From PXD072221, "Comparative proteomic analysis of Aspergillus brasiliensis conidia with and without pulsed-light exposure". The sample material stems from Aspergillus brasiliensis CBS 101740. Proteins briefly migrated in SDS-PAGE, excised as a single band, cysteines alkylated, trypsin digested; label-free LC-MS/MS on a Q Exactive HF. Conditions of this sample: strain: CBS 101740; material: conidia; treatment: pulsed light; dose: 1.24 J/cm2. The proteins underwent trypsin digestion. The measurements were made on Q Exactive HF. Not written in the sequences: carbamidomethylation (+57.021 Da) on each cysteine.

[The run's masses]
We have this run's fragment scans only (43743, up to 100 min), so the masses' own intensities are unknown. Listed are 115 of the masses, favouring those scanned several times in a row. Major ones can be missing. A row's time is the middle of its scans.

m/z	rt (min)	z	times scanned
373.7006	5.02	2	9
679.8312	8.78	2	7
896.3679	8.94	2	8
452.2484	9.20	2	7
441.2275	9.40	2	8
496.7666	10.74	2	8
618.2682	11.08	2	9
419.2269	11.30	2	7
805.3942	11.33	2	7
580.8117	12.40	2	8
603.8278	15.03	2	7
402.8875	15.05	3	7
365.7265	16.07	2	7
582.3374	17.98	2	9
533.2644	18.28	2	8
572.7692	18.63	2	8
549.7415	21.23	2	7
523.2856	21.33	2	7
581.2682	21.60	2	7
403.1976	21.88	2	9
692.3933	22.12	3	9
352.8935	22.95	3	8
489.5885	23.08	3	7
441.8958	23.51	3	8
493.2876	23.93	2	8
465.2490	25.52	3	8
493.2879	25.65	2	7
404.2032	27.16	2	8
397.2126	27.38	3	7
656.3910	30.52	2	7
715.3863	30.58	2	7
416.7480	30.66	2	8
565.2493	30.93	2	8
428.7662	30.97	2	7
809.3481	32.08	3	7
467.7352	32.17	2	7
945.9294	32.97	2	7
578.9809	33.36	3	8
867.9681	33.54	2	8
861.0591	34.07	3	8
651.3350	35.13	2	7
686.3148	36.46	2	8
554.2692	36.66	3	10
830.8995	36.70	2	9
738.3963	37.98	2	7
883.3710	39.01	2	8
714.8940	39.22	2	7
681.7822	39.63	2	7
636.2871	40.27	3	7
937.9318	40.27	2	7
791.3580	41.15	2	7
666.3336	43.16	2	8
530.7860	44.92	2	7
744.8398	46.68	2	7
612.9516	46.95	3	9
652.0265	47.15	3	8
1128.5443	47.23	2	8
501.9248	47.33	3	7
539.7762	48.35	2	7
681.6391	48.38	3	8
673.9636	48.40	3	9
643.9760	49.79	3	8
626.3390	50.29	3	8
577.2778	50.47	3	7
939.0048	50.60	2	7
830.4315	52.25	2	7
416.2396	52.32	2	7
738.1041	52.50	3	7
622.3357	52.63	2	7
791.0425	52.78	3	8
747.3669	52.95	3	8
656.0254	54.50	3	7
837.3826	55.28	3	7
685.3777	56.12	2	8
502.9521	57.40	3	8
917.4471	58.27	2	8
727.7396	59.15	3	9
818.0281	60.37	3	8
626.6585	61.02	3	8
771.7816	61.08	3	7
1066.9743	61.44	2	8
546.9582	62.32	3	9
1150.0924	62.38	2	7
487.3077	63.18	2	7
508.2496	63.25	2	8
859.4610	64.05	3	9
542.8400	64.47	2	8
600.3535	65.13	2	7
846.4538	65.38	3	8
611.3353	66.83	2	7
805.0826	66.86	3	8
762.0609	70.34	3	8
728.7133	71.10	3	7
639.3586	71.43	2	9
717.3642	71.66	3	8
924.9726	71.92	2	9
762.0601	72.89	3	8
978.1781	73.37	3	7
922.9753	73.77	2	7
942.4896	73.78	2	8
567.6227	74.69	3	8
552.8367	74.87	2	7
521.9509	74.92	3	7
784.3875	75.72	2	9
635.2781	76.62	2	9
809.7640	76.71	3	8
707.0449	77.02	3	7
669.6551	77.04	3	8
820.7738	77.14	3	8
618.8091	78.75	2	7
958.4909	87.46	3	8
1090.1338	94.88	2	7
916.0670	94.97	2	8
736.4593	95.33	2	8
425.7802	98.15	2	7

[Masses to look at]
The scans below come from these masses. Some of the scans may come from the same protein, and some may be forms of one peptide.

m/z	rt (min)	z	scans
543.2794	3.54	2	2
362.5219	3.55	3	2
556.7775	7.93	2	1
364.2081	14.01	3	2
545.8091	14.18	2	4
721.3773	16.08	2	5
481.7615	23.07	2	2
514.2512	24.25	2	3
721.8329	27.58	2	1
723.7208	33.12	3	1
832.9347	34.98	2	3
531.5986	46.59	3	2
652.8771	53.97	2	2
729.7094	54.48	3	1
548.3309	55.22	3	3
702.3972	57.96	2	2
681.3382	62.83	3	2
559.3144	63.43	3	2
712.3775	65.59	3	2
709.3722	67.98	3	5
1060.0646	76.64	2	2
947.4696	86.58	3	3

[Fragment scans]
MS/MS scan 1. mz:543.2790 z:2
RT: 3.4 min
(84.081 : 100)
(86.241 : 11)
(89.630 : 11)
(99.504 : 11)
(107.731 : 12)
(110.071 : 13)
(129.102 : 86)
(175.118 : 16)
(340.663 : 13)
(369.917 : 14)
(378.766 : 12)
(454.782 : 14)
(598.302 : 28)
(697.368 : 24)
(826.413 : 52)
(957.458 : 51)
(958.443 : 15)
Matched peaks: [(175.12, "y1"), (598.30, "y5"), (697.37, "y6"), (826.41, "y7"), (957.46, "y8"), (84.08, "Imm-K-NH3"), (110.07, "Imm-H")]
ID: KMEVSQHAR (prob. 0.99)

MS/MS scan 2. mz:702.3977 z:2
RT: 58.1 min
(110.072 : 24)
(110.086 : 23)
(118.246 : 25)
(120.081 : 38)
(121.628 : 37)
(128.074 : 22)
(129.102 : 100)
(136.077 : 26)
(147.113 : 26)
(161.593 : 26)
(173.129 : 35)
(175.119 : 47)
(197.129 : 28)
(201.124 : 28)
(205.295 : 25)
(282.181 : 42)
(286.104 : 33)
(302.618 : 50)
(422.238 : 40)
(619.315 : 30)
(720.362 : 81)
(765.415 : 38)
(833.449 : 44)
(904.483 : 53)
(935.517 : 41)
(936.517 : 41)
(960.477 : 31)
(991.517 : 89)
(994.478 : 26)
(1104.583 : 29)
Matched peaks: [(175.12, "y1"), (619.32, "y5"), (720.36, "y6"), (833.45, "y7"), (904.48, "y8"), (991.52, "y9"), (201.12, "b2"), (282.18, "b3-H2O"), (173.13, "a2")]
ID: LSVLSAITSTQQR (prob. 0.99)

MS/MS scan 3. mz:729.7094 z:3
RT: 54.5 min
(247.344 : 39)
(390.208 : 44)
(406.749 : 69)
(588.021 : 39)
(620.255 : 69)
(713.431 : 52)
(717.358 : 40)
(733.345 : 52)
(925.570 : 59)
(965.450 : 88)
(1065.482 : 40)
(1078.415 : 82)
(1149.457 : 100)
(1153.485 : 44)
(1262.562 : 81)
Matched peaks: [(390.21, "y4"), (620.26, "y6"), (733.35, "y7"), (1078.42, "y10"), (1149.46, "y11"), (1262.56, "y12"), (713.43, "b6"), (925.57, "b8")]
ID: RKDTVLIVLADDDLDDGSAR (prob. 0.90)

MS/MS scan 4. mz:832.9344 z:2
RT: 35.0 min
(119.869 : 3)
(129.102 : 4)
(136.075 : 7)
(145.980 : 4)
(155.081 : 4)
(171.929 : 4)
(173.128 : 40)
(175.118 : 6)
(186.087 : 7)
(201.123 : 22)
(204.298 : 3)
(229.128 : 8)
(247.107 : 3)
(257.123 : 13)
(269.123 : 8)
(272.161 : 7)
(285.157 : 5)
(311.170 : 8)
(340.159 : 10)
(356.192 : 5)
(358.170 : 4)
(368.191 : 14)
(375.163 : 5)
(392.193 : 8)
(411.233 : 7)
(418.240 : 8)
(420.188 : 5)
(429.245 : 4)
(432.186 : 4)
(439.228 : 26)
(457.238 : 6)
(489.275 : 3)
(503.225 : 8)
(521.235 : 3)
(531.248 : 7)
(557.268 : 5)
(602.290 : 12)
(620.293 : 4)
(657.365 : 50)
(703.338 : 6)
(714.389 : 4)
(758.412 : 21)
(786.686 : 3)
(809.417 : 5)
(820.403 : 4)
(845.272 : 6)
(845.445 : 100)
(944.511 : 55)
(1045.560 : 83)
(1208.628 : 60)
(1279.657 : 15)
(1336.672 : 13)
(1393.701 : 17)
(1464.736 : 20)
Matched peaks: [(175.12, "y1"), (418.24, "y4"), (489.28, "y5"), (657.37, "y7"), (758.41, "y8"), (845.45, "y9"), (944.51, "y10"), (1045.56, "y11"), (1208.63, "y12"), (1279.66, "y13"), (1336.67, "y14"), (1393.70, "y15"), (1464.74, "y16"), (201.12, "b2"), (272.16, "b3"), (457.24, "b6"), (311.17, "b4-H2O"), (368.19, "b5-H2O"), (439.23, "b6-H2O"), (602.29, "b7-H2O"), (703.34, "b8-H2O"), (173.13, "a2"), (429.25, "a6"), (186.09, "int. AGG"), (257.12, "int. AGGA"), (285.16, "int. VAGG"), (136.08, "Imm-Y")]
ID: TVAGGAYTVSTPAAAATR (prob. 0.99)

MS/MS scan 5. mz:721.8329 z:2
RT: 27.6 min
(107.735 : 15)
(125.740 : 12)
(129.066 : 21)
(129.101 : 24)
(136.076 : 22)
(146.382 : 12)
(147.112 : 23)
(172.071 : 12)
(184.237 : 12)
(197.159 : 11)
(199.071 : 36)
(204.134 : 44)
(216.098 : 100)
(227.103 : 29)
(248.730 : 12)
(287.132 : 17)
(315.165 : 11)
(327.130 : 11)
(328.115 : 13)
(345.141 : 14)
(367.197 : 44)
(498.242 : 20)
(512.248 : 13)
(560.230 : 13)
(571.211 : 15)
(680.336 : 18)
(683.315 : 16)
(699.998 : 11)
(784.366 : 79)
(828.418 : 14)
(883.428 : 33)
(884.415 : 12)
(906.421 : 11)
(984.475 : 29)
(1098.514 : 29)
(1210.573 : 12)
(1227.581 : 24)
Matched peaks: [(147.11, "y1"), (204.13, "y2"), (367.20, "y3"), (498.24, "y4"), (683.32, "y6"), (784.37, "y7"), (883.43, "y8"), (984.48, "y9"), (1098.51, "y10"), (1227.58, "y11"), (216.10, "b2"), (345.14, "b3"), (560.23, "b5"), (129.10, "y1-H2O"), (199.07, "b2-NH3"), (327.13, "b3-H2O"), (328.12, "b3-NH3"), (287.13, "int. TNA"), (315.17, "int. NTV"), (136.08, "Imm-Y")]
ID: TNENTVTNAMYGK (prob. 0.99)

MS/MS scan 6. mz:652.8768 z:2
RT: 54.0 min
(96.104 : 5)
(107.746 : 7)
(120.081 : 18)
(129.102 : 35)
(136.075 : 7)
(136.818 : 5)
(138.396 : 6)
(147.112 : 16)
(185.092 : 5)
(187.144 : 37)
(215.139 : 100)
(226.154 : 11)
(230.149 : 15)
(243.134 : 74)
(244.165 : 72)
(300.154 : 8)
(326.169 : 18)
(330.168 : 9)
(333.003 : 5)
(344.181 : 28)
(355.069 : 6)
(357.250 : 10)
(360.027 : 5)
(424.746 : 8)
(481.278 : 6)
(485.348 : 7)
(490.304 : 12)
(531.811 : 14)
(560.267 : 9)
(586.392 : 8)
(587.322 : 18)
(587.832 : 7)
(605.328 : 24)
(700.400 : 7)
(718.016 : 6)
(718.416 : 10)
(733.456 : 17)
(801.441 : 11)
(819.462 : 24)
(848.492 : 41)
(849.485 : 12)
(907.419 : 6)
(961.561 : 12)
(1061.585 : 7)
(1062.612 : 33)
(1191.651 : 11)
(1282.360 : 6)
Matched peaks: [(147.11, "y1"), (244.17, "y2"), (357.25, "y3"), (485.35, "y4"), (586.39, "y5"), (733.46, "y6"), (848.49, "y7"), (424.75, "y7^2"), (961.56, "y8"), (1062.61, "y9"), (531.81, "y9^2"), (1191.65, "y10"), (243.13, "b2"), (344.18, "b3"), (1061.59, "b9"), (129.10, "y1-H2O"), (226.15, "y2-H2O"), (587.32, "y10-H2O^2"), (326.17, "b3-H2O"), (215.14, "a2"), (230.15, "int. TK"), (330.17, "int. TLD"), (490.30, "int. FTKL"), (120.08, "Imm-F")]
ID: LETLDFTKLPK (prob. 0.99)

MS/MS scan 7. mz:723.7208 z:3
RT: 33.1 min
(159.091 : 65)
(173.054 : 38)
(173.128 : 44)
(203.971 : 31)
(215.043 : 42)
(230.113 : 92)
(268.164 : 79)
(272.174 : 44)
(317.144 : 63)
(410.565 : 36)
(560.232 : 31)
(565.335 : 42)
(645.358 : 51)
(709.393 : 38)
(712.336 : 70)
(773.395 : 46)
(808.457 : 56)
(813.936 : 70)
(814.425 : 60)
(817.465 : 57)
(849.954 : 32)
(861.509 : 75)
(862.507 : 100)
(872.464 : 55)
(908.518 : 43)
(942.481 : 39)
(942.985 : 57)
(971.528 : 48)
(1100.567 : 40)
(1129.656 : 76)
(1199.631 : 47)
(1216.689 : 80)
Matched peaks: [(272.17, "y2"), (773.40, "y6"), (872.46, "y7"), (971.53, "y8"), (1100.57, "y9"), (1199.63, "y10"), (813.94, "y14^2"), (942.48, "y16^2"), (709.39, "y6-CH4SO"), (268.16, "b3-H2O"), (159.09, "Imm-W"), (942.99, "y16^2 iso1")]
ID: ATIWAGKNQVEVVEM[+15.9949]PKPR (prob. 0.90)

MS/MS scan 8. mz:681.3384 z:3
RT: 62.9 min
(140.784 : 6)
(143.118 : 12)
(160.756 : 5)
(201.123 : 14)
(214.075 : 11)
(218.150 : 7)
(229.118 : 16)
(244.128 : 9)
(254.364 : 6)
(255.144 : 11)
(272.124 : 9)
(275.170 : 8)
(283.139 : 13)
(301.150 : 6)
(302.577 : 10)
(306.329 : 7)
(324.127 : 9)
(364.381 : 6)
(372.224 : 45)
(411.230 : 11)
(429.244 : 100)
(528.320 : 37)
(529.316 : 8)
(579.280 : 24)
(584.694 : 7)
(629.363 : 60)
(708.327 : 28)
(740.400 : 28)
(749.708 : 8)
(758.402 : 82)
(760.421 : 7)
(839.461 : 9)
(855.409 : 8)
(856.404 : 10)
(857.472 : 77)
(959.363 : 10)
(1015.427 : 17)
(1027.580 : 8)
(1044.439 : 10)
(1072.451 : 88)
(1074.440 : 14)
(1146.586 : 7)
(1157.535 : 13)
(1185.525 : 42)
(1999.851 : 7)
Matched peaks: [(218.15, "y2"), (275.17, "y3"), (372.22, "y4"), (429.24, "y5"), (528.32, "y6"), (629.36, "y7"), (758.40, "y8"), (857.47, "y9"), (1027.58, "y11"), (272.12, "b3"), (579.28, "b6"), (708.33, "b7"), (855.41, "b8"), (1015.43, "b9"), (1072.45, "b10"), (1185.53, "b11"), (201.12, "y2-NH3"), (740.40, "y8-H2O"), (839.46, "y9-H2O"), (244.13, "a3"), (1157.54, "a11"), (229.12, "int. VE"), (283.14, "int. GPGA")]
ID: GDVLGHEFCGIVETVGPGAK (prob. 0.99)

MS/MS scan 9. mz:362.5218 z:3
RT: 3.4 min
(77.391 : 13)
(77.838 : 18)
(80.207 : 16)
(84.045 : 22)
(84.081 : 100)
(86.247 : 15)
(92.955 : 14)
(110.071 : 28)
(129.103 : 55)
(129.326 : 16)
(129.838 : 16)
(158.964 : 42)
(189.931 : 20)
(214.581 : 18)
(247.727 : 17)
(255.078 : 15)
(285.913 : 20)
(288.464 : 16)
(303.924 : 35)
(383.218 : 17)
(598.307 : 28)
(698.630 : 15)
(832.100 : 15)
Matched peaks: [(383.22, "y3"), (598.31, "y5"), (84.05, "Imm-E-H2O"), (84.08, "Imm-K-NH3"), (110.07, "Imm-H")]
ID: KMEVSQHAR (prob. 0.90)

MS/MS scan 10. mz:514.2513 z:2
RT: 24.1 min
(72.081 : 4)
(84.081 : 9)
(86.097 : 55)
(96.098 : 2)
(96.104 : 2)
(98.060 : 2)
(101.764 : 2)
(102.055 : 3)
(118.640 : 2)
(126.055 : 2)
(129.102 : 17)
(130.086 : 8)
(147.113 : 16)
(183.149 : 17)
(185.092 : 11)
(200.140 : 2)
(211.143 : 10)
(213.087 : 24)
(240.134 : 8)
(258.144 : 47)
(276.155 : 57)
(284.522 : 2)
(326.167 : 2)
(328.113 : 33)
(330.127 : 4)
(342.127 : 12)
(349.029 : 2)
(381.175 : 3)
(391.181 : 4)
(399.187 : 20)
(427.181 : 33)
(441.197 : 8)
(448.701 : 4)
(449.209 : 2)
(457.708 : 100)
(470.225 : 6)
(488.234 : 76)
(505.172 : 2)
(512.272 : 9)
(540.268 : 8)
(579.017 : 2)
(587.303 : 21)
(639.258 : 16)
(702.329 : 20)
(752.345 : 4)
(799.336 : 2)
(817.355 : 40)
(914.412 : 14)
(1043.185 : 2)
Matched peaks: [(147.11, "y1"), (276.16, "y2"), (391.18, "y3"), (488.23, "y4"), (587.30, "y5"), (702.33, "y6"), (817.36, "y7"), (914.41, "y8"), (457.71, "y8^2"), (211.14, "b2"), (326.17, "b3"), (441.20, "b4"), (540.27, "b5"), (752.35, "b7"), (129.10, "y1-H2O"), (130.09, "y1-NH3"), (258.14, "y2-H2O"), (470.23, "y4-H2O"), (448.70, "y8-H2O^2"), (183.15, "a2"), (512.27, "a5"), (185.09, "int. PD-CO"), (213.09, "int. PD"), (328.11, "int. PDD"), (330.13, "int. DDV"), (342.13, "int. PDE"), (427.18, "int. PDDV"), (639.26, "int. PDDVPD"), (72.08, "Imm-V"), (84.08, "Imm-K-NH3"), (86.10, "Imm-L/I"), (102.06, "Imm-E")]
ID: LPDDVPDEK (prob. 0.99)

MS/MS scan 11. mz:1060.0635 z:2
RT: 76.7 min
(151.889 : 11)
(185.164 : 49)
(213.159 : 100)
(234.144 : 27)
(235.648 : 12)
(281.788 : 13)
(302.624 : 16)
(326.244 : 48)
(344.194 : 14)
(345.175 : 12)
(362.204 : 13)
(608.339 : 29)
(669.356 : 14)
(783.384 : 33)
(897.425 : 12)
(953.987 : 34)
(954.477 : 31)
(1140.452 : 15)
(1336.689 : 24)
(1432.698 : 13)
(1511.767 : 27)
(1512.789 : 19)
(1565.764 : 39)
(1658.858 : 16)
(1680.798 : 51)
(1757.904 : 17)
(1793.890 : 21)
Matched peaks: [(234.14, "y2"), (362.20, "y3"), (608.34, "y5"), (1336.69, "y11"), (1565.76, "y14"), (783.38, "y14^2"), (1680.80, "y15"), (1793.89, "y16"), (953.99, "y17^2"), (213.16, "b2"), (326.24, "b3"), (1511.77, "b14"), (1658.86, "b15"), (1757.90, "b16"), (344.19, "y3-H2O"), (345.18, "y3-NH3"), (185.16, "a2")]
ID: VILIDGGDSAWRLDFVQSK (prob. 0.99)

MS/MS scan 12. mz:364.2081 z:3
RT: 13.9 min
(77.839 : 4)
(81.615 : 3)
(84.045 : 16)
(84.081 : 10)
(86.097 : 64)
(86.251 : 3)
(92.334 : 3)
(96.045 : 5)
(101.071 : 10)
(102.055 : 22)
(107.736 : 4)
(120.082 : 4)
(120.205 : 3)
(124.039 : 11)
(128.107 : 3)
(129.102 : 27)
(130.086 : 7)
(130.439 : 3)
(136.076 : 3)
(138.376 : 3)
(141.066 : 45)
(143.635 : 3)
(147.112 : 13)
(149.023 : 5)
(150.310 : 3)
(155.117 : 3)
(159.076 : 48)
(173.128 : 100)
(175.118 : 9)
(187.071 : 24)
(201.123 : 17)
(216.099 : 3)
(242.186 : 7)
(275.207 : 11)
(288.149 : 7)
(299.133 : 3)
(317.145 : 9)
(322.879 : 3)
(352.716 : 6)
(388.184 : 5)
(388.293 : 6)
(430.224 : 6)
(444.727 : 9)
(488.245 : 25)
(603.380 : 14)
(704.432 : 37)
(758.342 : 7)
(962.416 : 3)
Matched peaks: [(147.11, "y1"), (275.21, "y2"), (388.29, "y3"), (603.38, "y5"), (704.43, "y6"), (352.72, "y6^2"), (187.07, "b2"), (129.10, "y1-H2O"), (130.09, "y1-NH3"), (159.08, "a2"), (299.13, "int. TSQ-H2O"), (317.15, "int. TSQ"), (84.05, "Imm-E-H2O"), (84.08, "Imm-K-NH3"), (86.10, "Imm-L/I"), (101.07, "Imm-Q"), (102.06, "Imm-E")]
ID: GESITSQLKK (prob. 0.99)

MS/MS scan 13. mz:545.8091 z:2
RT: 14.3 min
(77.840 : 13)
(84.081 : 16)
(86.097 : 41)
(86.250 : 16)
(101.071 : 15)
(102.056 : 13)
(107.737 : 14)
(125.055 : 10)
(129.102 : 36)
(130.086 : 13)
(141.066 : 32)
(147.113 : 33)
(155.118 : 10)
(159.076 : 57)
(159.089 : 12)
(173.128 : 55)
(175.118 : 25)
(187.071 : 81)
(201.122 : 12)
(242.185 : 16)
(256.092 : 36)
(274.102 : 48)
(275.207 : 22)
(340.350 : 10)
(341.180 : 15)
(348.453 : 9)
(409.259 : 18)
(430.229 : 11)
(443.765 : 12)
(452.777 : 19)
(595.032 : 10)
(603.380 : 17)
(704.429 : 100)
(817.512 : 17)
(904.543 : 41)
Same neutral mass as scan 12, at another charge and at about the same time. The peaks in common include that scan's b2, y1, y2, y5 and y6.
Matched peaks: [(147.11, "y1"), (275.21, "y2"), (603.38, "y5"), (704.43, "y6"), (817.51, "y7"), (409.26, "y7^2"), (904.54, "y8"), (452.78, "y8^2"), (187.07, "b2"), (274.10, "b3"), (129.10, "y1-H2O"), (130.09, "y1-NH3"), (256.09, "b3-H2O"), (159.08, "a2"), (173.13, "int. SI-CO"), (201.12, "int. SI"), (242.19, "int. LK"), (430.23, "int. ITSQ"), (84.08, "Imm-K-NH3"), (86.10, "Imm-L/I"), (101.07, "Imm-Q"), (102.06, "Imm-E")]
ID: GESITSQLKK (prob. 0.99)

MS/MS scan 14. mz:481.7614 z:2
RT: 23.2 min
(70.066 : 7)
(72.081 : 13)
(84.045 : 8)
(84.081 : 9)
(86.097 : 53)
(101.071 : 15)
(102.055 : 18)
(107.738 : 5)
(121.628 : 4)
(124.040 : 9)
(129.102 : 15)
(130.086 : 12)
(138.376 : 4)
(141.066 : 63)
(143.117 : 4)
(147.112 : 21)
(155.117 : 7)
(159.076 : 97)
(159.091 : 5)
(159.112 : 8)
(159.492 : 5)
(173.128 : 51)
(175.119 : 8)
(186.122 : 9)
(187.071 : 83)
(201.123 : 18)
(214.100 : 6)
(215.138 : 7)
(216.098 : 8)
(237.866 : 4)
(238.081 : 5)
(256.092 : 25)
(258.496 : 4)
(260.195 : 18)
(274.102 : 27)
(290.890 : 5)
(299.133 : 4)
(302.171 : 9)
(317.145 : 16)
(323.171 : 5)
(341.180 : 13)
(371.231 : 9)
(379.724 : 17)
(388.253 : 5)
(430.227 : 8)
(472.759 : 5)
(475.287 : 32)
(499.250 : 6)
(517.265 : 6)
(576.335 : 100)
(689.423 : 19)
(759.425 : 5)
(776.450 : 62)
Compared with scan 12, this peptide measures about 128.09 Da lighter. Shared peaks include scan 12's b2 and y1. Moved by the same mass: that scan's y3 to 260.20 (y2 here), y5 to 475.29 (y4 here), y6 to 576.34 (y5 here).
Matched peaks: [(147.11, "y1"), (260.20, "y2"), (388.25, "y3"), (475.29, "y4"), (576.34, "y5"), (689.42, "y6"), (776.45, "y7"), (187.07, "b2"), (274.10, "b3"), (129.10, "y1-H2O"), (130.09, "y1-NH3"), (371.23, "y3-NH3"), (759.43, "y7-NH3"), (379.72, "y7-H2O^2"), (256.09, "b3-H2O"), (159.08, "a2"), (472.76, "precursor-H2O^2"), (173.13, "int. SI-CO"), (201.12, "int. SI"), (215.14, "int. IT"), (216.10, "int. SQ"), (299.13, "int. TSQ-H2O"), (302.17, "int. SIT"), (317.15, "int. TSQ"), (430.23, "int. ITSQ"), (84.05, "Imm-E-H2O"), (84.08, "Imm-K-NH3"), (86.10, "Imm-L/I"), (101.07, "Imm-Q"), (102.06, "Imm-E")]
ID: GESITSQLK (prob. 0.99)

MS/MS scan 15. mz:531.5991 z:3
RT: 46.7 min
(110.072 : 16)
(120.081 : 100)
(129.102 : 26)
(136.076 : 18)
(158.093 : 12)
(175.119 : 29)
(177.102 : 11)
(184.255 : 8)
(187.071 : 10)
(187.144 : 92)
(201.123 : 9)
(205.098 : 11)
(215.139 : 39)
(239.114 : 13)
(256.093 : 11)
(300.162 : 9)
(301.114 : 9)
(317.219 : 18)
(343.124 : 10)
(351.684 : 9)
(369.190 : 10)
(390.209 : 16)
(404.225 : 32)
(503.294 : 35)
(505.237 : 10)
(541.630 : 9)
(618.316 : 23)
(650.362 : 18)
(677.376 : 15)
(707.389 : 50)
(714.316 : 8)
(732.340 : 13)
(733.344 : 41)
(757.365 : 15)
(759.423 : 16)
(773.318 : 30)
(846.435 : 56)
Matched peaks: [(175.12, "y1"), (404.23, "y3"), (503.29, "y4"), (650.36, "y5"), (707.39, "y6"), (239.11, "b2"), (773.32, "b8"), (158.09, "y1-NH3"), (110.07, "Imm-H"), (120.08, "Imm-F")]
ID: THGFSGADLGFVTQR (prob. 0.99)
Probably co-isolated: TLLDIDNTR/2 at m/z 530.79, with b2 215.14, y3 390.21, y4 505.24, y6 733.34, y7 846.44

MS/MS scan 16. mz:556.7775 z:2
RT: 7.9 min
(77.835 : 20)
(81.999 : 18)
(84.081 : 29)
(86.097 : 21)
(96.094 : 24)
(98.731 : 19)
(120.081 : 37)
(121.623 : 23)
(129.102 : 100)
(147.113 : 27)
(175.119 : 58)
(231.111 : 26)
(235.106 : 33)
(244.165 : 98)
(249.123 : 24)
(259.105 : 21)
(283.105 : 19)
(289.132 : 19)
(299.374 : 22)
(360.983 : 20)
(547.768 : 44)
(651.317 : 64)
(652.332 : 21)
Matched peaks: no ion series assigned
ID: not identified

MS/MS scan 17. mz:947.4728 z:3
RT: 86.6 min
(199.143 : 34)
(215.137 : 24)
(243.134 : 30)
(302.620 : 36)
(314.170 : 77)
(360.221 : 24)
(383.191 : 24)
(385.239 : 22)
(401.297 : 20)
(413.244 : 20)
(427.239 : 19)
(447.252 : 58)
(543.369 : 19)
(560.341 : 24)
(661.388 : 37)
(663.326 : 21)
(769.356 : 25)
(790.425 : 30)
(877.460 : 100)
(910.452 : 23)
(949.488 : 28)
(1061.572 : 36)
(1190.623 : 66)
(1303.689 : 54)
Matched peaks: [(360.22, "y3"), (447.25, "y4"), (560.34, "y5"), (661.39, "y6"), (790.43, "y7"), (877.46, "y8"), (1061.57, "y10"), (1190.62, "y11"), (1303.69, "y12"), (199.14, "b2"), (314.17, "b3"), (413.24, "b4"), (663.33, "b6"), (385.24, "a4"), (215.14, "int. TL"), (243.13, "int. IE")]
ID: VVDVSYGGENGFNQAIELASETLSNVK (prob. 0.99)

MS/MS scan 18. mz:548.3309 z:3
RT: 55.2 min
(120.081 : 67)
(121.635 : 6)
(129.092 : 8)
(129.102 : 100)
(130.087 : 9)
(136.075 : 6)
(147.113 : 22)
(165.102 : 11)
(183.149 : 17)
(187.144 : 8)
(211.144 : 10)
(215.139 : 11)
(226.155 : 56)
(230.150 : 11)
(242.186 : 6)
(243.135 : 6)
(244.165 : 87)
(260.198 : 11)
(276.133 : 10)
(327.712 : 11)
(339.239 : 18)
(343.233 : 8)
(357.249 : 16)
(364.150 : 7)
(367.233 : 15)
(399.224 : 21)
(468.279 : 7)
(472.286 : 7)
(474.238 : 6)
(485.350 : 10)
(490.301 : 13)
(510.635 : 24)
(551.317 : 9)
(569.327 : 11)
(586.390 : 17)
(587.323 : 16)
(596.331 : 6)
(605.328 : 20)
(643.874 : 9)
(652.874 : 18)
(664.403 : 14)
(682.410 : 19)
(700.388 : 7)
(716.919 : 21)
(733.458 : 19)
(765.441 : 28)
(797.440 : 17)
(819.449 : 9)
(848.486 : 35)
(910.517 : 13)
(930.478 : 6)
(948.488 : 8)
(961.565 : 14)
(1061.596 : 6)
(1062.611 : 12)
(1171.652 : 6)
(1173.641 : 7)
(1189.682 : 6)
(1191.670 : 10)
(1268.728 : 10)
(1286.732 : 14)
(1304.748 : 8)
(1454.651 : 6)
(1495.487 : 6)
Against scan 6, this peptide measures about 338.23 Da heavier. Shared peaks include scan 6's y3, y4, y5, y6, y7, y8, y9 and y10. Shifted by that mass: that scan's b3 to 682.41 (b6 here).
Matched peaks: [(147.11, "y1"), (244.17, "y2"), (357.25, "y3"), (485.35, "y4"), (586.39, "y5"), (733.46, "y6"), (367.23, "y6^2"), (848.49, "y7"), (961.57, "y8"), (1062.61, "y9"), (1191.67, "y10"), (596.33, "y10^2"), (1304.75, "y11"), (652.87, "y11^2"), (716.92, "y12^2"), (765.44, "y13^2"), (510.64, "y13^3"), (211.14, "b2"), (339.24, "b3"), (682.41, "b6"), (910.52, "b8"), (1286.73, "b11"), (643.87, "b11^2"), (129.10, "y1-H2O"), (130.09, "y1-NH3"), (226.16, "y2-H2O"), (472.29, "y8-H2O^2"), (1173.64, "y10-H2O"), (587.32, "y10-H2O^2"), (664.40, "b6-H2O"), (1268.73, "b11-H2O"), (183.15, "a2"), (187.14, "int. TL-CO"), (215.14, "int. TL"), (230.15, "int. TK"), (242.19, "int. KL"), (243.14, "int. LE"), (343.23, "int. TKL"), (364.15, "int. DFT"), (468.28, "int. PKLE"), (490.30, "int. FTKL"), (569.33, "int. PKLET"), (120.08, "Imm-F")]
ID: IPKLETLDFTKLPK (prob. 0.99)

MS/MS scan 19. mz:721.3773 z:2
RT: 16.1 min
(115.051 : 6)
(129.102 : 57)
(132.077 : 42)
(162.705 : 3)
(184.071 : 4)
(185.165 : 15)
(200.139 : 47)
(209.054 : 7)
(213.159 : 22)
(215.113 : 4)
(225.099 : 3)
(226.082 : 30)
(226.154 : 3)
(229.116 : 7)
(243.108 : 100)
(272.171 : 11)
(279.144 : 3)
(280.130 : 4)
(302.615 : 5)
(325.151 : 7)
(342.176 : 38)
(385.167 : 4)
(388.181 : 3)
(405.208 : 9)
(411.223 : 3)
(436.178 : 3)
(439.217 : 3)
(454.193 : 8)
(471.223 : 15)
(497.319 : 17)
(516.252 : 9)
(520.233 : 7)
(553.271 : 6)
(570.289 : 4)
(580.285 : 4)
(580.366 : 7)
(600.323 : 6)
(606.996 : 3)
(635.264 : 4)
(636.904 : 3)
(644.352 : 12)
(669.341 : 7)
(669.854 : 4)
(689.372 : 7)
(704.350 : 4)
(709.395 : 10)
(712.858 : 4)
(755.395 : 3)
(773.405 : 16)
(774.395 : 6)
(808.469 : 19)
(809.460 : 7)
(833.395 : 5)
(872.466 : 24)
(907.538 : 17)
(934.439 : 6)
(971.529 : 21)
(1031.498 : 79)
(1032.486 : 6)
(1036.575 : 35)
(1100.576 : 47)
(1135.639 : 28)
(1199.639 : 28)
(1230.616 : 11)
Relative to scan 7, the neutral mass is about 727.40 Da lighter. Recurring here: that scan's y2, y6, y7, y8, y9 and y10.
Matched peaks: [(272.17, "y2"), (497.32, "y4"), (644.35, "y5"), (773.41, "y6"), (872.47, "y7"), (971.53, "y8"), (1100.58, "y9"), (1199.64, "y10"), (600.32, "y10^2"), (243.11, "b2"), (342.18, "b3"), (471.22, "b4"), (570.29, "b5"), (709.40, "y6-CH4SO"), (755.40, "y6-H2O"), (808.47, "y7-CH4SO"), (907.54, "y8-CH4SO"), (1036.58, "y9-CH4SO"), (1135.64, "y10-CH4SO"), (225.10, "b2-H2O"), (226.08, "b2-NH3"), (325.15, "b3-NH3"), (454.19, "b4-NH3"), (215.11, "a2"), (689.37, "precursor-CH4SO^2"), (712.86, "precursor-NH3^2"), (226.15, "int. PK"), (229.12, "int. VE")]
ID: NQVEVVEM[+15.9949]PKPR (prob. 0.99)
Probably co-isolated: LVAKPTVVDDNGSK/2 at m/z 721.90, with b2 213.16, y4 405.21, y5 520.23, y6 635.26, y8 833.40, y10 1031.50

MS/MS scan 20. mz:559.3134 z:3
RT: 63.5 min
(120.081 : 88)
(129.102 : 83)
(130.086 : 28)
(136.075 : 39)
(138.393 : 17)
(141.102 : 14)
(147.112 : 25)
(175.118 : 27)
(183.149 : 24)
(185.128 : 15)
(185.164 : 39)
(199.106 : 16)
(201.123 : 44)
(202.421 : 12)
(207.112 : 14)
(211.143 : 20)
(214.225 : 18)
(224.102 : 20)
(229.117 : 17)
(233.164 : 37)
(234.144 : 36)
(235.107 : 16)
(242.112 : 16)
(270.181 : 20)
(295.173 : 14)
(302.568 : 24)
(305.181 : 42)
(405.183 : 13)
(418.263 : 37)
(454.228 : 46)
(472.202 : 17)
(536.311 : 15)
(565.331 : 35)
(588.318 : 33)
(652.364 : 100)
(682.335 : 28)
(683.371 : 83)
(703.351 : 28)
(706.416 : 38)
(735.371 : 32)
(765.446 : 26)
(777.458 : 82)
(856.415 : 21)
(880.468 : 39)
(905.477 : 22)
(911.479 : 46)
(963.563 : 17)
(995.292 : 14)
Matched peaks: [(147.11, "y1"), (234.14, "y2"), (305.18, "y3"), (418.26, "y4"), (565.33, "y5"), (652.36, "y6"), (765.45, "y7"), (880.47, "y8"), (683.37, "b7"), (911.48, "b9"), (129.10, "y1-H2O"), (130.09, "y1-NH3"), (201.12, "y4-NH3^2"), (183.15, "int. PI-CO"), (185.13, "int. IA"), (199.11, "int. TP"), (207.11, "int. SF-CO"), (211.14, "int. PI"), (229.12, "int. DI"), (235.11, "int. SF"), (454.23, "int. PIAGD"), (120.08, "Imm-F")]
ID: KTPIAGDIDLSFIASK (prob. 0.99)

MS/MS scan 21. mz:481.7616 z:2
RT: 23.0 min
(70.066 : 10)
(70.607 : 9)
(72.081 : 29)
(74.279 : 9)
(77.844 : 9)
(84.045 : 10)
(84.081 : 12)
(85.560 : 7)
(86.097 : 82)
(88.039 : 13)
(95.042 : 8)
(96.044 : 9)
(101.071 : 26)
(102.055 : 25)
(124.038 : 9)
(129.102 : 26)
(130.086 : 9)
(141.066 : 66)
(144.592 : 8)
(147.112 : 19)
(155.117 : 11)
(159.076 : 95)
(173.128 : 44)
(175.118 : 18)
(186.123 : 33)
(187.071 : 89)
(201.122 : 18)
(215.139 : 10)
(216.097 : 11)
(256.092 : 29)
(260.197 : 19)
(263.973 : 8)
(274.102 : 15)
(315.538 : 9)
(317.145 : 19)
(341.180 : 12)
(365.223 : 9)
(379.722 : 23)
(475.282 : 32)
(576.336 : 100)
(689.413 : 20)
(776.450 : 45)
The same precursor as scan 14 and at about the same time. Recurring here: scan 14's b2, b3, y1, y2, y4, y5, y6 and y7.
Matched peaks: [(147.11, "y1"), (260.20, "y2"), (475.28, "y4"), (576.34, "y5"), (689.41, "y6"), (776.45, "y7"), (187.07, "b2"), (274.10, "b3"), (129.10, "y1-H2O"), (130.09, "y1-NH3"), (379.72, "y7-H2O^2"), (256.09, "b3-H2O"), (159.08, "a2"), (173.13, "int. SI-CO"), (201.12, "int. SI"), (215.14, "int. IT"), (216.10, "int. SQ"), (317.15, "int. TSQ"), (84.05, "Imm-E-H2O"), (84.08, "Imm-K-NH3"), (86.10, "Imm-L/I"), (101.07, "Imm-Q"), (102.06, "Imm-E")]
ID: GESITSQLK (prob. 0.99)

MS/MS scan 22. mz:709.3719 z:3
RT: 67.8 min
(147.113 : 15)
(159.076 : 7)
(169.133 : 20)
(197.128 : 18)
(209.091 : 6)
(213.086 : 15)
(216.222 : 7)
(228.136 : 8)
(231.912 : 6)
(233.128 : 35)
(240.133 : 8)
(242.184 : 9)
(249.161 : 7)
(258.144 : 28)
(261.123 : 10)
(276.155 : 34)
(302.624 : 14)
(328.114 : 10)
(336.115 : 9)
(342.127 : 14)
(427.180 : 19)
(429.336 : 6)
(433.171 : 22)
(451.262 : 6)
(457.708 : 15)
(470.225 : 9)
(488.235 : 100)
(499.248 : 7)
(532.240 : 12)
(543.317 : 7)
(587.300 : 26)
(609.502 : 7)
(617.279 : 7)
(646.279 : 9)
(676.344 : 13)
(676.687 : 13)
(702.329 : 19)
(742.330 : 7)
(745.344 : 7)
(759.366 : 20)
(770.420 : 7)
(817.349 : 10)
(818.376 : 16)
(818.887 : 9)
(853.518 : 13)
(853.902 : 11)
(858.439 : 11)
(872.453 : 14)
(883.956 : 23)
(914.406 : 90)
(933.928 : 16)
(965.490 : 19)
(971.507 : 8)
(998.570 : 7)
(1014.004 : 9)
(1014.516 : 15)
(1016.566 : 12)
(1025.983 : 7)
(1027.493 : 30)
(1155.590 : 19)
Compared with scan 10, this peptide measures about 1098.61 Da heavier. Recurring here: scan 10's y1, y2, y4, y5, y6, y7, y8 and y8^2.
Matched peaks: [(147.11, "y1"), (276.16, "y2"), (488.24, "y4"), (587.30, "y5"), (702.33, "y6"), (817.35, "y7"), (914.41, "y8"), (457.71, "y8^2"), (1027.49, "y9"), (1155.59, "y10"), (883.96, "y16^2"), (965.49, "y17^2"), (1014.00, "y18^2"), (676.34, "y18^3"), (197.13, "b2"), (532.24, "b5"), (745.34, "b7"), (858.44, "b8"), (971.51, "b9"), (258.14, "y2-H2O"), (470.23, "y4-H2O"), (169.13, "a2"), (213.09, "int. PD"), (233.13, "int. PY-CO"), (242.18, "int. LK"), (261.12, "int. PY"), (328.11, "int. PDD"), (342.13, "int. PDE"), (427.18, "int. PDDV"), (433.17, "int. PYGD"), (646.28, "int. PYGDVN")]
ID: VPYGDVNLLKLPDDVPDEK (prob. 0.99)

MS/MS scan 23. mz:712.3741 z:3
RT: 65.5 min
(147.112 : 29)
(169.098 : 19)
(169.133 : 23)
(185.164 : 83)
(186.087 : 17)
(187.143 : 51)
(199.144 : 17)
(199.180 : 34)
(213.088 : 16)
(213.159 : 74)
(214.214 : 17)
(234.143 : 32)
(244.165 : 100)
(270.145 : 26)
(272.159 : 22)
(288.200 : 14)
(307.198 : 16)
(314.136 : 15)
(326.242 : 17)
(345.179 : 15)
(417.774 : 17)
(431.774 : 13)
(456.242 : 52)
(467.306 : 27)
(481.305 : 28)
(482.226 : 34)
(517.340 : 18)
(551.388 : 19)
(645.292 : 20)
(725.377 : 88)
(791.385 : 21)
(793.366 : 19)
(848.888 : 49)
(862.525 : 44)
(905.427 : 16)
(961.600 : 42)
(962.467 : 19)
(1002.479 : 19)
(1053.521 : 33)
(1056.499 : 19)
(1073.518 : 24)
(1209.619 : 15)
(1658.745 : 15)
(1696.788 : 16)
Matched peaks: [(147.11, "y1"), (234.14, "y2"), (791.39, "y14^2"), (1696.79, "y15"), (848.89, "y15^2"), (905.43, "y16^2"), (213.16, "b2"), (326.24, "b3"), (345.18, "y3-NH3"), (185.16, "a2")]
ID: VILIDGGDSAW[+15.9949]RLDFVQSK (prob. 0.35)

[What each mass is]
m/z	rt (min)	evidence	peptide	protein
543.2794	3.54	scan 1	KMEVSQHAR	Ribosomal protein L37ae (A0A1L9U682)
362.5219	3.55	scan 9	KMEVSQHAR	Ribosomal protein L37ae (A0A1L9U682)
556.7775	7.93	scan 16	unlabelled	-
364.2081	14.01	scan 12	GESITSQLKK	Alcohol dehydrogenase-like N-terminal domain-containing protein (A0A1L9UCB3)
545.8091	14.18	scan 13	GESITSQLKK	Alcohol dehydrogenase-like N-terminal domain-containing protein (A0A1L9UCB3)
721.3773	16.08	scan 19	NQVEVVEM[+15.9949]PKPR	Alcohol dehydrogenase-like N-terminal domain-containing protein (A0A1L9UCB3)
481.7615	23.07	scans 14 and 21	GESITSQLK	Alcohol dehydrogenase-like N-terminal domain-containing protein (A0A1L9UCB3)
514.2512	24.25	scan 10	LPDDVPDEK	Alcohol dehydrogenase-like N-terminal domain-containing protein (A0A1L9UCB3)
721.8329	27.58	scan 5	TNENTVTNAMYGK	Alcohol dehydrogenase-like N-terminal domain-containing protein (A0A1L9UCB3)
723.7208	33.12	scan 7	ATIWAGKNQVEVVEM[+15.9949]PKPR	Alcohol dehydrogenase-like N-terminal domain-containing protein (A0A1L9UCB3)
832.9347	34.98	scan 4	TVAGGAYTVSTPAAAATR	Ribosomal protein L37ae (A0A1L9U682)
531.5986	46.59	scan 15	THGFSGADLGFVTQR	Cell division control protein 48 (A0A1L9U660)
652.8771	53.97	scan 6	LETLDFTKLPK	Alcohol dehydrogenase-like N-terminal domain-containing protein (A0A1L9UCB3)
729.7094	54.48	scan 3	RKDTVLIVLADDDLDDGSAR	Cell division control protein 48 (A0A1L9U660)
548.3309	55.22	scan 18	IPKLETLDFTKLPK	Alcohol dehydrogenase-like N-terminal domain-containing protein (A0A1L9UCB3)
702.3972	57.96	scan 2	LSVLSAITSTQQR	eRF1/Pelota-like N-terminal domain-containing protein (A0A1L9UAQ8)
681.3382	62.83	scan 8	GDVLGHEFCGIVETVGPGAK	Alcohol dehydrogenase-like N-terminal domain-containing protein (A0A1L9UCB3)
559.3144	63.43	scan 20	KTPIAGDIDLSFIASK	Cell division control protein 48 (A0A1L9U660)
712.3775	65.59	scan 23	VILIDGGDSAW[+15.9949]RLDFVQSK (only a guess)	Alcohol dehydrogenase-like N-terminal domain-containing protein (A0A1L9UCB3), if the peptide is right
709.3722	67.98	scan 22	VPYGDVNLLKLPDDVPDEK	Alcohol dehydrogenase-like N-terminal domain-containing protein (A0A1L9UCB3)
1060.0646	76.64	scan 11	VILIDGGDSAWRLDFVQSK	Alcohol dehydrogenase-like N-terminal domain-containing protein (A0A1L9UCB3)
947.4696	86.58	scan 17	VVDVSYGGENGFNQAIELASETLSNVK	eRF1/Pelota-like N-terminal domain-containing protein (A0A1L9UAQ8)

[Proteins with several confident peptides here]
- Scans 1, 4 and 9: 2 peptides of Ribosomal protein L37ae (ASPBRDRAFT_200346, A0A1L9U682). These scans cover residues 28-36 and 63-80 of its 92 residues.
- Scans 2 and 17: 2 peptides of eRF1/Pelota-like N-terminal domain-containing protein (ASPBRDRAFT_58106, A0A1L9UAQ8). These scans cover residues 70-82 and 254-280 of its 496 residues.
- Scans 3, 15 and 20: 3 peptides of Cell division control protein 48 (ASPBRDRAFT_59151, A0A1L9U660). These scans cover residues 82-101 and 682-712 of its 820 residues.
- Scans 5, 6, 7, 8, 10, 11, 12, 13, 14, 18, 19, 21 and 22: 11 peptides of Alcohol dehydrogenase-like N-terminal domain-containing protein (ASPBRDRAFT_45633, A0A1L9UCB3). These scans cover residues 43-61, 95-114, 147-159, 184-202 and 252-294 of its 447 residues. Scan 23 may belong here too.